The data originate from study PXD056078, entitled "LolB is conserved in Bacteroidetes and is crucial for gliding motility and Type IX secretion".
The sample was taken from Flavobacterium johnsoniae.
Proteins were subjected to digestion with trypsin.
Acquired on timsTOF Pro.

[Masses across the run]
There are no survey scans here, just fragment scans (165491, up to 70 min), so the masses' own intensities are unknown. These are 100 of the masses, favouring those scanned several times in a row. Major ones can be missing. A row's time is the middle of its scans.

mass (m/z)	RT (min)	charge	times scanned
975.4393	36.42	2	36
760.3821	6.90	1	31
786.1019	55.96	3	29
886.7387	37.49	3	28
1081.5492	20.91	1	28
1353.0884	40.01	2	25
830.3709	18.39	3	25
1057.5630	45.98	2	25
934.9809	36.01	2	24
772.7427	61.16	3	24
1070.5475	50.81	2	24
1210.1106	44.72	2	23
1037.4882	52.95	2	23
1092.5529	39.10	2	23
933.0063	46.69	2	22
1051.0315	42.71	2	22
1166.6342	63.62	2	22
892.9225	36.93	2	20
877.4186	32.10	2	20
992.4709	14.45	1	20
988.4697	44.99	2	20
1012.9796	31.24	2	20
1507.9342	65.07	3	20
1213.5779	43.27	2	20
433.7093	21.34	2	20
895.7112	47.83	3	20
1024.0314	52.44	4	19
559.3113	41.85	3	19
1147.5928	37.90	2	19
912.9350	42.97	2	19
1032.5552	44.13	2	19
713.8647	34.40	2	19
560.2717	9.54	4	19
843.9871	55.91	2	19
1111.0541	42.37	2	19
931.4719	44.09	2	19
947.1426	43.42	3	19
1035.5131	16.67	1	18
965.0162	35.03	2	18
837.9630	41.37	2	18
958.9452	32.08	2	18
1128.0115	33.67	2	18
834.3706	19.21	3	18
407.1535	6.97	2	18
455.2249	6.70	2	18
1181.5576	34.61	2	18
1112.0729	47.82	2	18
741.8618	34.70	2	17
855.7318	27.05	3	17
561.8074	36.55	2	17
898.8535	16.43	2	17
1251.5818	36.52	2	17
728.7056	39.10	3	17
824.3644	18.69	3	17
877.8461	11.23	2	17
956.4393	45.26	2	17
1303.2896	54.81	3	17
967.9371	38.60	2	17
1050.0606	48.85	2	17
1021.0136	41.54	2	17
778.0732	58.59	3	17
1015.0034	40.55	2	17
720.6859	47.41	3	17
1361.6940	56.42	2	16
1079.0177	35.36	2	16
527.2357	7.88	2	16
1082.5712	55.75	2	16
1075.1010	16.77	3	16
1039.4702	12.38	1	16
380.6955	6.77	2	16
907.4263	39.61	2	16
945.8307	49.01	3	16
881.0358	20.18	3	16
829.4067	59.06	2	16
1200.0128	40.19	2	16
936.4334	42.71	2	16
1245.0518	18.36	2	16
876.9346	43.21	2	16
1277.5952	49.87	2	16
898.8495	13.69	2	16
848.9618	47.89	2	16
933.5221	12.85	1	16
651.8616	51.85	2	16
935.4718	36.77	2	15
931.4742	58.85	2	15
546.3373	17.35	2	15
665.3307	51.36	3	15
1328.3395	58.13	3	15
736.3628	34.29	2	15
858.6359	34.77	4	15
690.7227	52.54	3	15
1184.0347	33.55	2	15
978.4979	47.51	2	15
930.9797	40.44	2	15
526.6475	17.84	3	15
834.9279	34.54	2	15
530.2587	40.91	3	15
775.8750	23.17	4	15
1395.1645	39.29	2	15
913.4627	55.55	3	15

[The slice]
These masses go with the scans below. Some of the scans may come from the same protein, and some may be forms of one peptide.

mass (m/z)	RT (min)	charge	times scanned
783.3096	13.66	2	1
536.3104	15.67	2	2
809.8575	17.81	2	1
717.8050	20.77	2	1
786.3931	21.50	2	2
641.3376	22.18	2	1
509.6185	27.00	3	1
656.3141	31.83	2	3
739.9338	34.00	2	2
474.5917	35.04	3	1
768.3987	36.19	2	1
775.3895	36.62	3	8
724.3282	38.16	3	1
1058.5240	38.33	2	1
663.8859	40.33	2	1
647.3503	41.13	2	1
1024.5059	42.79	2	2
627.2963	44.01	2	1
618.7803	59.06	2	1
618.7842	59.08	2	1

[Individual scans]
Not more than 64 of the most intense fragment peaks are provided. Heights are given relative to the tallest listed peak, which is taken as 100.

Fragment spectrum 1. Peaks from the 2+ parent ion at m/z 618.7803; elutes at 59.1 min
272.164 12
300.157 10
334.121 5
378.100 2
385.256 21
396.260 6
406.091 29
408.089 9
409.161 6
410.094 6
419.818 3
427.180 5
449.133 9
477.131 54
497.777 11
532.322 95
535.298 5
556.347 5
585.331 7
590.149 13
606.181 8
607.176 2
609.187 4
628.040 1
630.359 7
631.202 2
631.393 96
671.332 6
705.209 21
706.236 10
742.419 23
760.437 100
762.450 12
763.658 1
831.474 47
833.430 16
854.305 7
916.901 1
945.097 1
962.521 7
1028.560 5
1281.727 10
Identified fragments:
m/z 300.157: internal-AEV
m/z 378.100: a3
m/z 385.256: y3
m/z 406.091: b3
m/z 449.133: a4
m/z 477.131: b4
m/z 532.322: y4
m/z 631.393: y5
m/z 742.419: y6-H2O
m/z 760.437: y6
m/z 831.474: y7
m/z 962.521: y8
Rank 1: C[Pyro-carbamidomethyl]MMAEVFLPR (fair)

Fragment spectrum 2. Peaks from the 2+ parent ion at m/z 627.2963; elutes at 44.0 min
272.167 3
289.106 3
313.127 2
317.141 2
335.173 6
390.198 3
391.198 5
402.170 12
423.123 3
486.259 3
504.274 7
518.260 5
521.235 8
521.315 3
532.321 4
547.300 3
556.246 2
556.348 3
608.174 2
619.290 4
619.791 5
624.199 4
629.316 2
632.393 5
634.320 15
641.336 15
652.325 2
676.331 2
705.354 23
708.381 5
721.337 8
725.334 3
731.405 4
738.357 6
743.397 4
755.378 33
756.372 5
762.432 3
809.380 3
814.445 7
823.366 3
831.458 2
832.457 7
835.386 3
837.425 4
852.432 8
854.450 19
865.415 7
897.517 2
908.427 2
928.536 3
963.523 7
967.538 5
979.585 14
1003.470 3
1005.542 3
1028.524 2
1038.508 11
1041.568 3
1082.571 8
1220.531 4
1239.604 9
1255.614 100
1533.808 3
Identified fragments:
m/z 272.167: y2
m/z 423.123: b3
m/z 532.321: y4
m/z 743.397: y6-NH3
m/z 814.445: y7-NH3
m/z 831.458: y7
Rank 1: C[Carbamidomethyl]MMAEVFLPR (good)
Further peaks fit a co-eluting peptide: GC[Carbamidomethyl]WFALGEMGK [z=2] - y3 335.173, y5 521.235, y6 634.320, y8 852.432, y9 1038.508

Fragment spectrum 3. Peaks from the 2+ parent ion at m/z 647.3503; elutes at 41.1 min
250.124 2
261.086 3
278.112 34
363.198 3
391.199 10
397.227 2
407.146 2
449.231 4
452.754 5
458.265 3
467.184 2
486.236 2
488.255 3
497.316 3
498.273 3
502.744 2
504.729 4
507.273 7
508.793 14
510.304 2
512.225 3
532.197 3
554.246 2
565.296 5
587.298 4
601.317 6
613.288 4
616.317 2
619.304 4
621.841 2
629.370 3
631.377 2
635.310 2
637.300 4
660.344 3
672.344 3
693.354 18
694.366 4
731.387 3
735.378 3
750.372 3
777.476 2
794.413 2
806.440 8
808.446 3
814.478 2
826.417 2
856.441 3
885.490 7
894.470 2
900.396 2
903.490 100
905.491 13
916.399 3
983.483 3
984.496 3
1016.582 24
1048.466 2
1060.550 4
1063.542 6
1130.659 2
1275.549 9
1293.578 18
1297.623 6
Identified fragments:
m/z 261.086: b2-NH3
m/z 278.112: b2
m/z 363.198: a3
m/z 391.199: b3
m/z 488.255: b4
m/z 498.273: internal-PIWT
m/z 507.273: y5
m/z 508.793: y9 2+
m/z 510.304: internal-LPIW
m/z 693.354: y6
m/z 806.440: y7
m/z 885.490: y8-H2O
m/z 903.490: y8
m/z 1016.582: y9
Rank 1: YNLPIWTSATK (firm)

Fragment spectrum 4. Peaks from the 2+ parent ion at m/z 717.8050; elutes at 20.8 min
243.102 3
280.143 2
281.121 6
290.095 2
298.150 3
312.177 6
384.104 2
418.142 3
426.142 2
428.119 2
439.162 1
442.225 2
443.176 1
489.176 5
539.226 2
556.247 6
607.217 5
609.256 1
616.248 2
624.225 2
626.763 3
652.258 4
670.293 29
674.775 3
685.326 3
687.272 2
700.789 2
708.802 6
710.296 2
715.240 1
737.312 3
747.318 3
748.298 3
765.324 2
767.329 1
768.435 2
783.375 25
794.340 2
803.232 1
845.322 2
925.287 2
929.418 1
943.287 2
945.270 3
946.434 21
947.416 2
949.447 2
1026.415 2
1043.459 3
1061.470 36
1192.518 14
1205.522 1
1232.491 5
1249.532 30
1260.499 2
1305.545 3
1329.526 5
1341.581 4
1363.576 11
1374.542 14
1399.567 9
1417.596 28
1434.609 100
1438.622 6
Identified fragments:
m/z 312.177: y2
m/z 418.142: internal-NGMD
m/z 489.176: b5
m/z 539.226: y4-NH3
m/z 556.247: y4
m/z 670.293: y5
m/z 708.802: precursor-H2O 2+
m/z 747.318: b7-H2O
m/z 748.298: b7-NH3
m/z 765.324: b7
m/z 783.375: y6
m/z 929.418: y7-NH3
m/z 946.434: y7
m/z 1043.459: y8-H2O
m/z 1061.470: y8
m/z 1192.518: y9
m/z 1232.491: y10-NH3
m/z 1249.532: y10
m/z 1260.499: b11
m/z 1363.576: y11
m/z 1434.609: precursor
Rank 1: ANGMDYLNDEHR (firm)

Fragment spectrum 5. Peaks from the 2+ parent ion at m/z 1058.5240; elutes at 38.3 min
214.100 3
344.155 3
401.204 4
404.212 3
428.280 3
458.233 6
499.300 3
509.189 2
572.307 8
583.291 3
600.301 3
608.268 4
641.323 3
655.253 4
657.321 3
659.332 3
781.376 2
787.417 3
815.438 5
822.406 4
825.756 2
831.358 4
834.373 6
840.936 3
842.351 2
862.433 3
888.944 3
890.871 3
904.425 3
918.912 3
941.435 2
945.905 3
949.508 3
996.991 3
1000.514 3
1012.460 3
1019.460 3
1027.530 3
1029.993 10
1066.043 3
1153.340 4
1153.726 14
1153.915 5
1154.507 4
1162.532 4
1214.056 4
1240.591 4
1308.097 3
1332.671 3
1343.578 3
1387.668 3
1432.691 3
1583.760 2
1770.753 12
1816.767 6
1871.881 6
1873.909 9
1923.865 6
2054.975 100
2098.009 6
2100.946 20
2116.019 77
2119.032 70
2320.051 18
Identified fragments: nothing assigned
Rank 1: none found

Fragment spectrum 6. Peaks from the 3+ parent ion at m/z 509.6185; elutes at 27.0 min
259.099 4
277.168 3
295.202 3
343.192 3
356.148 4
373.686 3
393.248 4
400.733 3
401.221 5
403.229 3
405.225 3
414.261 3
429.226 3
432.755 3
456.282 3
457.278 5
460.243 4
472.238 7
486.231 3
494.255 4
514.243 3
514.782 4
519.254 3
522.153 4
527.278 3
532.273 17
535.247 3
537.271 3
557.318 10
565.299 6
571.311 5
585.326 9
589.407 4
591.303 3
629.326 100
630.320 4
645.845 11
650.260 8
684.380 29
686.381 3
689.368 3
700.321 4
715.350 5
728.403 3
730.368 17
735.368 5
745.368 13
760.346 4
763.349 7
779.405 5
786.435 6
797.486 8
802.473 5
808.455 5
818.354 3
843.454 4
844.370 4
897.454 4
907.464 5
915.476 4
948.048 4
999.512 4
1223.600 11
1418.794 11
Identified fragments:
m/z 356.148: internal-PEE
m/z 403.229: y3
m/z 456.282: b4
m/z 472.238: internal-KDVE
m/z 527.278: y9-H2O 2+
m/z 532.273: y4
m/z 629.326: y5
m/z 730.368: y6
m/z 797.486: b7
m/z 843.454: y7
Rank 1: IVKDVEITPEEVR (firm)

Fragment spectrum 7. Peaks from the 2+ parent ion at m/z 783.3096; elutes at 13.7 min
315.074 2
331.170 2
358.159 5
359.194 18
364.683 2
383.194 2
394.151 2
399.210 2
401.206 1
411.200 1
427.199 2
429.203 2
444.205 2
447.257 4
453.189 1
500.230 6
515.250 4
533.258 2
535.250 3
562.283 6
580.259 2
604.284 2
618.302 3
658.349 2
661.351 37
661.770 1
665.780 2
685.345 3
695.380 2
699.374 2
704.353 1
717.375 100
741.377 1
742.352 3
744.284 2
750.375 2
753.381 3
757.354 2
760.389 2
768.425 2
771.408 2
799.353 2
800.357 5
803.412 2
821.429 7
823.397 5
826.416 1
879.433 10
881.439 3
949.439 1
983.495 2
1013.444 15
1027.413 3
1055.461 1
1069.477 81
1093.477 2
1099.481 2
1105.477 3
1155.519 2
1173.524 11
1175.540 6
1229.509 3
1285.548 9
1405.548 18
Identified fragments: nothing assigned
Rank 1: unassigned

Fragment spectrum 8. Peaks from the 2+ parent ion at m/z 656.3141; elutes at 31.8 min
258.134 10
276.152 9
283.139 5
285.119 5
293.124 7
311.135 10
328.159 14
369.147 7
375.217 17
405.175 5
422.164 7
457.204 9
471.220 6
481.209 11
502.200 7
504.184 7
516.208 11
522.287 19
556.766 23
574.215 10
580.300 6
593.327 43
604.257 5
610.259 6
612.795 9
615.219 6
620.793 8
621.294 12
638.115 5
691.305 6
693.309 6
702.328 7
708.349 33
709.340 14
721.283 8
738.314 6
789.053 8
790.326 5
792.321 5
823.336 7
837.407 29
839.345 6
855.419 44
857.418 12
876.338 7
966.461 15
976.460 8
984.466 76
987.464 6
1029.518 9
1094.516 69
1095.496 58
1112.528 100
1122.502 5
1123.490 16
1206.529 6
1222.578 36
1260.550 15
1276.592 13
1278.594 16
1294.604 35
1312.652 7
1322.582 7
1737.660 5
Identified fragments:
m/z 276.152: y2
m/z 311.135: b3-NH3
m/z 328.159: b3
m/z 375.217: y3
m/z 405.175: internal-QEF
m/z 457.204: b4
m/z 522.287: y4
m/z 556.766: y9 2+
m/z 593.327: y5
m/z 604.257: b5
m/z 620.793: y10 2+
m/z 708.349: y6
m/z 790.326: b7
m/z 837.407: y7-H2O
m/z 855.419: y7
m/z 966.461: y8-H2O
m/z 984.466: y8
m/z 1094.516: y9-H2O
m/z 1095.496: y9-NH3
m/z 1112.528: y9
m/z 1222.578: y10-H2O
Rank 1: AQQEFDAFVEK (firm)

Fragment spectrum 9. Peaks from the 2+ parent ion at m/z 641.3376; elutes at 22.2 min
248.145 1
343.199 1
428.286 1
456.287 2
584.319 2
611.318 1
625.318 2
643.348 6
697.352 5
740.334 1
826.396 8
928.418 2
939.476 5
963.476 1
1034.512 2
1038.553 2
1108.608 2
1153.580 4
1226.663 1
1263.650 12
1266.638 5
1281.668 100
Identified fragments:
m/z 343.199: b3
m/z 428.286: a4
m/z 456.287: b4
m/z 625.318: b6-NH3
m/z 697.352: y7
m/z 826.396: y8
m/z 939.476: y9
m/z 963.476: b9
m/z 1034.512: b10
m/z 1038.553: y10
m/z 1153.580: y11
m/z 1281.668: precursor
Rank 1: KDVLEGSSFATK (firm)

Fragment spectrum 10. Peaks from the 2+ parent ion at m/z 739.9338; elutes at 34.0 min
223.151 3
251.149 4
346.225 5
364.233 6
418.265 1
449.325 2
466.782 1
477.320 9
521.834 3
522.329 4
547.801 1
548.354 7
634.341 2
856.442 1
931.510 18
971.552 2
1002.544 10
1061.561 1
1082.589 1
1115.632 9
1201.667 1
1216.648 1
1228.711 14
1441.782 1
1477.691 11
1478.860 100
Identified fragments:
m/z 223.151: a2
m/z 251.149: b2
m/z 346.225: b3-H2O
m/z 364.233: b3
m/z 418.265: y4
m/z 449.325: a4
m/z 466.782: b9 2+
m/z 477.320: b4
m/z 548.354: b5
m/z 634.341: y6
m/z 931.510: y9
m/z 1002.544: y10
m/z 1115.632: y11
m/z 1201.667: b12-H2O
m/z 1228.711: y12
m/z 1478.860: precursor
Rank 1: HILIAPTVSESALK (firm)

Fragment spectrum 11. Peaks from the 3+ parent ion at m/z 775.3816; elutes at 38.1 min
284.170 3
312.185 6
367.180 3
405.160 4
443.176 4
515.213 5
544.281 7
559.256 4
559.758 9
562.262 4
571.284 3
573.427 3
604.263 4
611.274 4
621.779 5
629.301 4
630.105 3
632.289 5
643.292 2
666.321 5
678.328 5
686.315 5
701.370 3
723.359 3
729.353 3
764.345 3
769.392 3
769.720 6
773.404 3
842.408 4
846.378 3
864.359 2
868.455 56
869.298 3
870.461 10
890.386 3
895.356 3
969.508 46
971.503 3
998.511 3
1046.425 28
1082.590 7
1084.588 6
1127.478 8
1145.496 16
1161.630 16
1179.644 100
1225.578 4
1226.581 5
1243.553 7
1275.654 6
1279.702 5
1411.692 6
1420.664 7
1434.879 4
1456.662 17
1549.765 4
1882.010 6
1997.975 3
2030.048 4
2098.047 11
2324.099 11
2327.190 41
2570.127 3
Identified fragments: nothing assigned
Rank 1: unknown

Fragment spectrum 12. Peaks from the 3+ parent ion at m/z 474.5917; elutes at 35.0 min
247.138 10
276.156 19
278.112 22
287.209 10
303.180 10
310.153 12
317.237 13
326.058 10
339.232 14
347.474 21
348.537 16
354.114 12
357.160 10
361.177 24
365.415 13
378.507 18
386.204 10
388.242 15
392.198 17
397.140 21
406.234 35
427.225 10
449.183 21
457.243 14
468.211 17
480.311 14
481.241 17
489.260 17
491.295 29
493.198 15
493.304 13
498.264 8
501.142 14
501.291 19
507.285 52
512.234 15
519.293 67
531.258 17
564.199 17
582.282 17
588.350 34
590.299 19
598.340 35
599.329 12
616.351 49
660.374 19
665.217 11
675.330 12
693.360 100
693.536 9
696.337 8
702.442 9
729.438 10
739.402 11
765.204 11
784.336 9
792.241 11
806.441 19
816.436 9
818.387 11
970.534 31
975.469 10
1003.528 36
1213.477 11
Compared with scan 3, this peptide measures about 128.07 Da heavier. The peaks in common include scan 3's y5, y6 and y7.
Identified fragments:
m/z 361.177: internal-TSAT
m/z 406.234: y4
m/z 489.260: y5-H2O
m/z 501.291: b4-H2O
m/z 507.285: y5
m/z 519.293: b4
m/z 598.340: b5-H2O
m/z 599.329: b5-NH3
m/z 616.351: b5
m/z 693.360: y6
m/z 729.438: b6
m/z 806.441: y7
Rank 1: KYNLPIWTSATK (good)

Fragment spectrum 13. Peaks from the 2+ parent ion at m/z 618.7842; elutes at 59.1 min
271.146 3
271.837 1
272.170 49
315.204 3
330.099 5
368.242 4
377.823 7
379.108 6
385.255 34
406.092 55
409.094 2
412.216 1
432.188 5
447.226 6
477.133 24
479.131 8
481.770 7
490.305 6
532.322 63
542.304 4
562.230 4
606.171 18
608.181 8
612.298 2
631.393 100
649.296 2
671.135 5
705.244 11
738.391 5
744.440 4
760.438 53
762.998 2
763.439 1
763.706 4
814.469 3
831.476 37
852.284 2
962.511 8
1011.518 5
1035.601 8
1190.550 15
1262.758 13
Compared with scan 2, the neutral mass is about 17.02 Da lighter. The peaks in common include that scan's y2, y4 and y7. Shifted by that mass: that scan's b3 to 406.092.
Identified fragments:
m/z 272.170: y2
m/z 385.255: y3
m/z 406.092: b3
m/z 447.226: internal-AEVF
m/z 477.133: b4
m/z 532.322: y4
m/z 606.171: b5
m/z 631.393: y5
m/z 705.244: b6
m/z 760.438: y6
m/z 831.476: y7
m/z 962.511: y8
Rank 1: C[Pyro-carbamidomethyl]MMAEVFLPR (fair)

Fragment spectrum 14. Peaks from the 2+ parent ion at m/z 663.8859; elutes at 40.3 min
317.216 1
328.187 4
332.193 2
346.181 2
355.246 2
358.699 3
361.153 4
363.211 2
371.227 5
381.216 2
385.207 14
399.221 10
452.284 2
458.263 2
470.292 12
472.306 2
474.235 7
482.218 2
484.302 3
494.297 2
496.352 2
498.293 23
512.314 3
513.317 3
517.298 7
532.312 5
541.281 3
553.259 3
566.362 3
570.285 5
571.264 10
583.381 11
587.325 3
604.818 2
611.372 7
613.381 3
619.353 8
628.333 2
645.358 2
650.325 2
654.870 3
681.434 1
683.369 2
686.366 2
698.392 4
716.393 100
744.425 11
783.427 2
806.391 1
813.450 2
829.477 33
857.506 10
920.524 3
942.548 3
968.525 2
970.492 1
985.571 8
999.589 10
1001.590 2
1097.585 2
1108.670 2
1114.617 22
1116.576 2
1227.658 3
Identified fragments:
m/z 328.187: b3
m/z 332.193: y3
m/z 358.699: y7 2+
m/z 385.207: b4
m/z 399.221: internal-LDGL
m/z 498.293: b5
m/z 532.312: y5
m/z 570.285: internal-PSTVNA
m/z 583.381: a6
m/z 611.372: b6
m/z 619.353: y6
m/z 654.870: precursor-H2O 2+
m/z 698.392: y7-H2O
m/z 716.393: y7
m/z 829.477: y8
m/z 942.548: y9
m/z 999.589: y10
m/z 1097.585: y11-NH3
m/z 1114.617: y11
Rank 1: VLDGLLPSTVNAK (firm)

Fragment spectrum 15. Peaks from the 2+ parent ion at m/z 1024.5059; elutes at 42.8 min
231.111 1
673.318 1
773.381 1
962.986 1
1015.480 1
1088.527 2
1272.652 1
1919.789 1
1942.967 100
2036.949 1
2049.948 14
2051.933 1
Identified fragments: nothing assigned
Rank 1: unidentified

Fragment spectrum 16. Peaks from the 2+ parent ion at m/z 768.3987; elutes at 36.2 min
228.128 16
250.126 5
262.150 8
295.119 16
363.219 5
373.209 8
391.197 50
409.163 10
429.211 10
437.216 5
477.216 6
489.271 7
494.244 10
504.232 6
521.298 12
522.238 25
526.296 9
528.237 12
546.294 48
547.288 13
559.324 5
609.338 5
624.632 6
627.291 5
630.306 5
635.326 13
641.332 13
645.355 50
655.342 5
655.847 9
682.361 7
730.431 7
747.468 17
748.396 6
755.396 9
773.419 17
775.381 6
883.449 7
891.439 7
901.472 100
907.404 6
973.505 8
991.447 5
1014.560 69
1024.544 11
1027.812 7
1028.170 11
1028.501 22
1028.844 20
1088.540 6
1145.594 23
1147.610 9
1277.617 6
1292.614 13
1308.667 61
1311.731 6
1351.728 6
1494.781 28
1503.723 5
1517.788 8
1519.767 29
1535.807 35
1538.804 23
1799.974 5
Identified fragments:
m/z 391.197: b3
m/z 489.271: y4
m/z 494.244: a4
m/z 504.232: b4-H2O
m/z 522.238: b4
m/z 546.294: y5
m/z 635.326: b5
m/z 645.355: y6
m/z 755.396: y7-H2O
m/z 773.419: y7
m/z 883.449: y8-H2O
m/z 891.439: b7
m/z 901.472: y8
m/z 1014.560: y9
m/z 1145.594: y10
m/z 1308.667: y11
Rank 1: LNYMIQQVGDINK (firm)

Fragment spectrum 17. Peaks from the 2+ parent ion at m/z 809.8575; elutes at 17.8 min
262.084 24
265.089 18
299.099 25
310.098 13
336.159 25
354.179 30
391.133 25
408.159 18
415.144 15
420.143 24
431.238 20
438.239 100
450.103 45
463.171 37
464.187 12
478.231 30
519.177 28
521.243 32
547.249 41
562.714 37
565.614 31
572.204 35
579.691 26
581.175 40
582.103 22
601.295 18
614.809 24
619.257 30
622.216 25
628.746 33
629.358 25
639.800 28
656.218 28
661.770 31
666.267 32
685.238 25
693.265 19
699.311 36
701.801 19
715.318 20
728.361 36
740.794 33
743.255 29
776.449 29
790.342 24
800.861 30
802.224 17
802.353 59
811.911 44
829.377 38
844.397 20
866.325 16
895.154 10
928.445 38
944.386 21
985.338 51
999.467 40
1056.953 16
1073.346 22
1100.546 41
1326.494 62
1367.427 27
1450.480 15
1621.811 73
Identified fragments:
m/z 262.084: b2
m/z 391.133: b3
m/z 438.239: y3
m/z 519.177: b4
m/z 601.295: y4
m/z 614.809: y10 2+
m/z 790.342: b7
m/z 800.861: precursor-H2O 2+
m/z 829.377: y6
m/z 928.445: y7
m/z 1100.546: y9
Rank 1: M[Oxidation]NEQTAVNNYYQK (firm)

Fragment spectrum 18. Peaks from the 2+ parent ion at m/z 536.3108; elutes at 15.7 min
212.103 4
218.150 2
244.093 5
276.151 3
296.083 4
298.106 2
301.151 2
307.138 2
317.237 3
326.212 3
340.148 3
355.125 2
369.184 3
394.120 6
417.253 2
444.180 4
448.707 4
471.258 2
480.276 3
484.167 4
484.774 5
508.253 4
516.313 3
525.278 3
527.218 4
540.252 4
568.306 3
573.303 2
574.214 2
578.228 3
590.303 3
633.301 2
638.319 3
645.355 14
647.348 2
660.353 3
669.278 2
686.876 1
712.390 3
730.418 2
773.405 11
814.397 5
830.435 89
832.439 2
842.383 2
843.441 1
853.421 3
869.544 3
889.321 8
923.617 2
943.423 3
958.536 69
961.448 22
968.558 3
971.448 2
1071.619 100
Identified fragments:
m/z 417.253: y3
m/z 471.258: y8-NH3 2+
m/z 516.313: y4
m/z 645.355: y5
m/z 773.405: y6
m/z 830.435: y7
m/z 958.536: y8
m/z 1071.619: precursor
Rank 1: IKGQEVELR (firm)

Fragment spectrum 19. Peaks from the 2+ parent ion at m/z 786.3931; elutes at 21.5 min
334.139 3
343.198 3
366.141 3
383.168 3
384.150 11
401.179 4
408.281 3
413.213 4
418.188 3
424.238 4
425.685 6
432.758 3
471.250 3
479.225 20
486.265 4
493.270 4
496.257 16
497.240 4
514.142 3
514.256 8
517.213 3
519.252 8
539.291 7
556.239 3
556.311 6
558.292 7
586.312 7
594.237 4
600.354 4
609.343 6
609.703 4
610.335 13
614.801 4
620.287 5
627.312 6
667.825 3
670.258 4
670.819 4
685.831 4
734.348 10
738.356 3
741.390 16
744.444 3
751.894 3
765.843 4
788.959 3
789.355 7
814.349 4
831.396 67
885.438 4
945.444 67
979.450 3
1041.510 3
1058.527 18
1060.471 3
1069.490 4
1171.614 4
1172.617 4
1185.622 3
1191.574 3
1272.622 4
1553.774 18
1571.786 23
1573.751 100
Identified fragments:
m/z 383.168: b5-H2O
m/z 384.150: b5-NH3
m/z 401.179: b5
m/z 486.265: a6
m/z 496.257: b6-H2O
m/z 497.240: b6-NH3
m/z 514.256: b6
m/z 519.252: y4
m/z 556.239: internal-PNTQD
m/z 586.312: y10 2+
m/z 609.343: b7-H2O
m/z 734.348: y6
m/z 741.390: b8
m/z 831.396: y7
m/z 945.444: y8
m/z 1041.510: y9-NH3
m/z 1058.527: y9
m/z 1171.614: y10
m/z 1172.617: y10 13C
m/z 1571.786: precursor
Rank 1: ANGGTLINPNTQDTR (good)

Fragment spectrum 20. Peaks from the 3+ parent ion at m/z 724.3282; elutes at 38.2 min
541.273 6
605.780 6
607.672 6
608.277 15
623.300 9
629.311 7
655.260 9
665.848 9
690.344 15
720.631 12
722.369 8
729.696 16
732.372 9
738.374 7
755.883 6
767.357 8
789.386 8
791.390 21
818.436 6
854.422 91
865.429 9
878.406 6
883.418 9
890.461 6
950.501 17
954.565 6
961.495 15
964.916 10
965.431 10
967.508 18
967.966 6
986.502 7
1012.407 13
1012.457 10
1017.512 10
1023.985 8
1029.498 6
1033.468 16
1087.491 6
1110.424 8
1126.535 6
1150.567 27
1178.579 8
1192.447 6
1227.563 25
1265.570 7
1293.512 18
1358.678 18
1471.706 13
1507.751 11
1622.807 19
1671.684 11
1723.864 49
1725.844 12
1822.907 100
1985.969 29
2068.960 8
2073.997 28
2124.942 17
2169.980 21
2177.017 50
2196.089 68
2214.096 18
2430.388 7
Identified fragments: nothing assigned
Rank 1: none found

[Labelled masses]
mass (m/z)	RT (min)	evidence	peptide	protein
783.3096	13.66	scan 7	unknown	-
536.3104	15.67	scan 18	IKGQEVELR	Periplasmic chaperone for outer membrane proteins SurA (A0A1M5U7T8)
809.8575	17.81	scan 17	M[Oxidation]NEQTAVNNYYQK	Amidinotransferase (A0A1M5L6I0)
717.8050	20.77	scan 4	ANGMDYLNDEHR	Uncharacterized protein (A0A1M5KUZ5)
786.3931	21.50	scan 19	ANGGTLINPNTQDTR	Periplasmic chaperone for outer membrane proteins SurA (A0A1M5U7T8)
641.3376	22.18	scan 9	KDVLEGSSFATK	Periplasmic chaperone for outer membrane proteins SurA (A0A1M5U7T8)
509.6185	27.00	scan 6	IVKDVEITPEEVR	Periplasmic chaperone for outer membrane proteins SurA (A0A1M5U7T8)
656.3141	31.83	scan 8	AQQEFDAFVEK	Amidinotransferase (A0A1M5L6I0)
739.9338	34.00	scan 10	HILIAPTVSESALK	Periplasmic chaperone for outer membrane proteins SurA (A0A1M5U7T8)
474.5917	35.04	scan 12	KYNLPIWTSATK	Uncharacterized protein (A0A1M5KUZ5)
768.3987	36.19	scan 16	LNYMIQQVGDINK	Periplasmic chaperone for outer membrane proteins SurA (A0A1M5U7T8)
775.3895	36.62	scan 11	unknown	-
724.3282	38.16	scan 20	unknown	-
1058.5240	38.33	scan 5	unknown	-
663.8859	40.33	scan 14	VLDGLLPSTVNAK	Amidinotransferase (A0A1M5L6I0)
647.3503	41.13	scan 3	YNLPIWTSATK	Uncharacterized protein (A0A1M5KUZ5)
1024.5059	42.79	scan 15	unknown	-
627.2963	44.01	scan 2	C[Carbamidomethyl]MMAEVFLPR	Amidinotransferase (A0A1M5L6I0)
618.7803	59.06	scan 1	C[Pyro-carbamidomethyl]MMAEVFLPR (uncertain)	Amidinotransferase (A0A1M5L6I0), if the peptide is right
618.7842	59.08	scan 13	C[Pyro-carbamidomethyl]MMAEVFLPR (uncertain)	Amidinotransferase (A0A1M5L6I0), if the peptide is right

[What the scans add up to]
- Scans 2, 8, 14 and 17: 4 peptides of Amidinotransferase (SAMN05444388_103355, A0A1M5L6I0). These scans cover residues 18-54 and 301-310 of its 311 residues. Scans 1 and 13 may belong here too.
- Scans 3, 4 and 12: 3 peptides of Uncharacterized protein (SAMN05444388_103224, A0A1M5KUZ5). These scans cover residues 56-67 and 102-113 of its 210 residues.
- Scans 6, 9, 10, 16, 18 and 19: 6 peptides of Periplasmic chaperone for outer membrane proteins SurA (SAMN05444388_11337, A0A1M5U7T8). These scans cover residues 126-138, 172-184, 230-241, 300-322 and 357-371 of its 475 residues.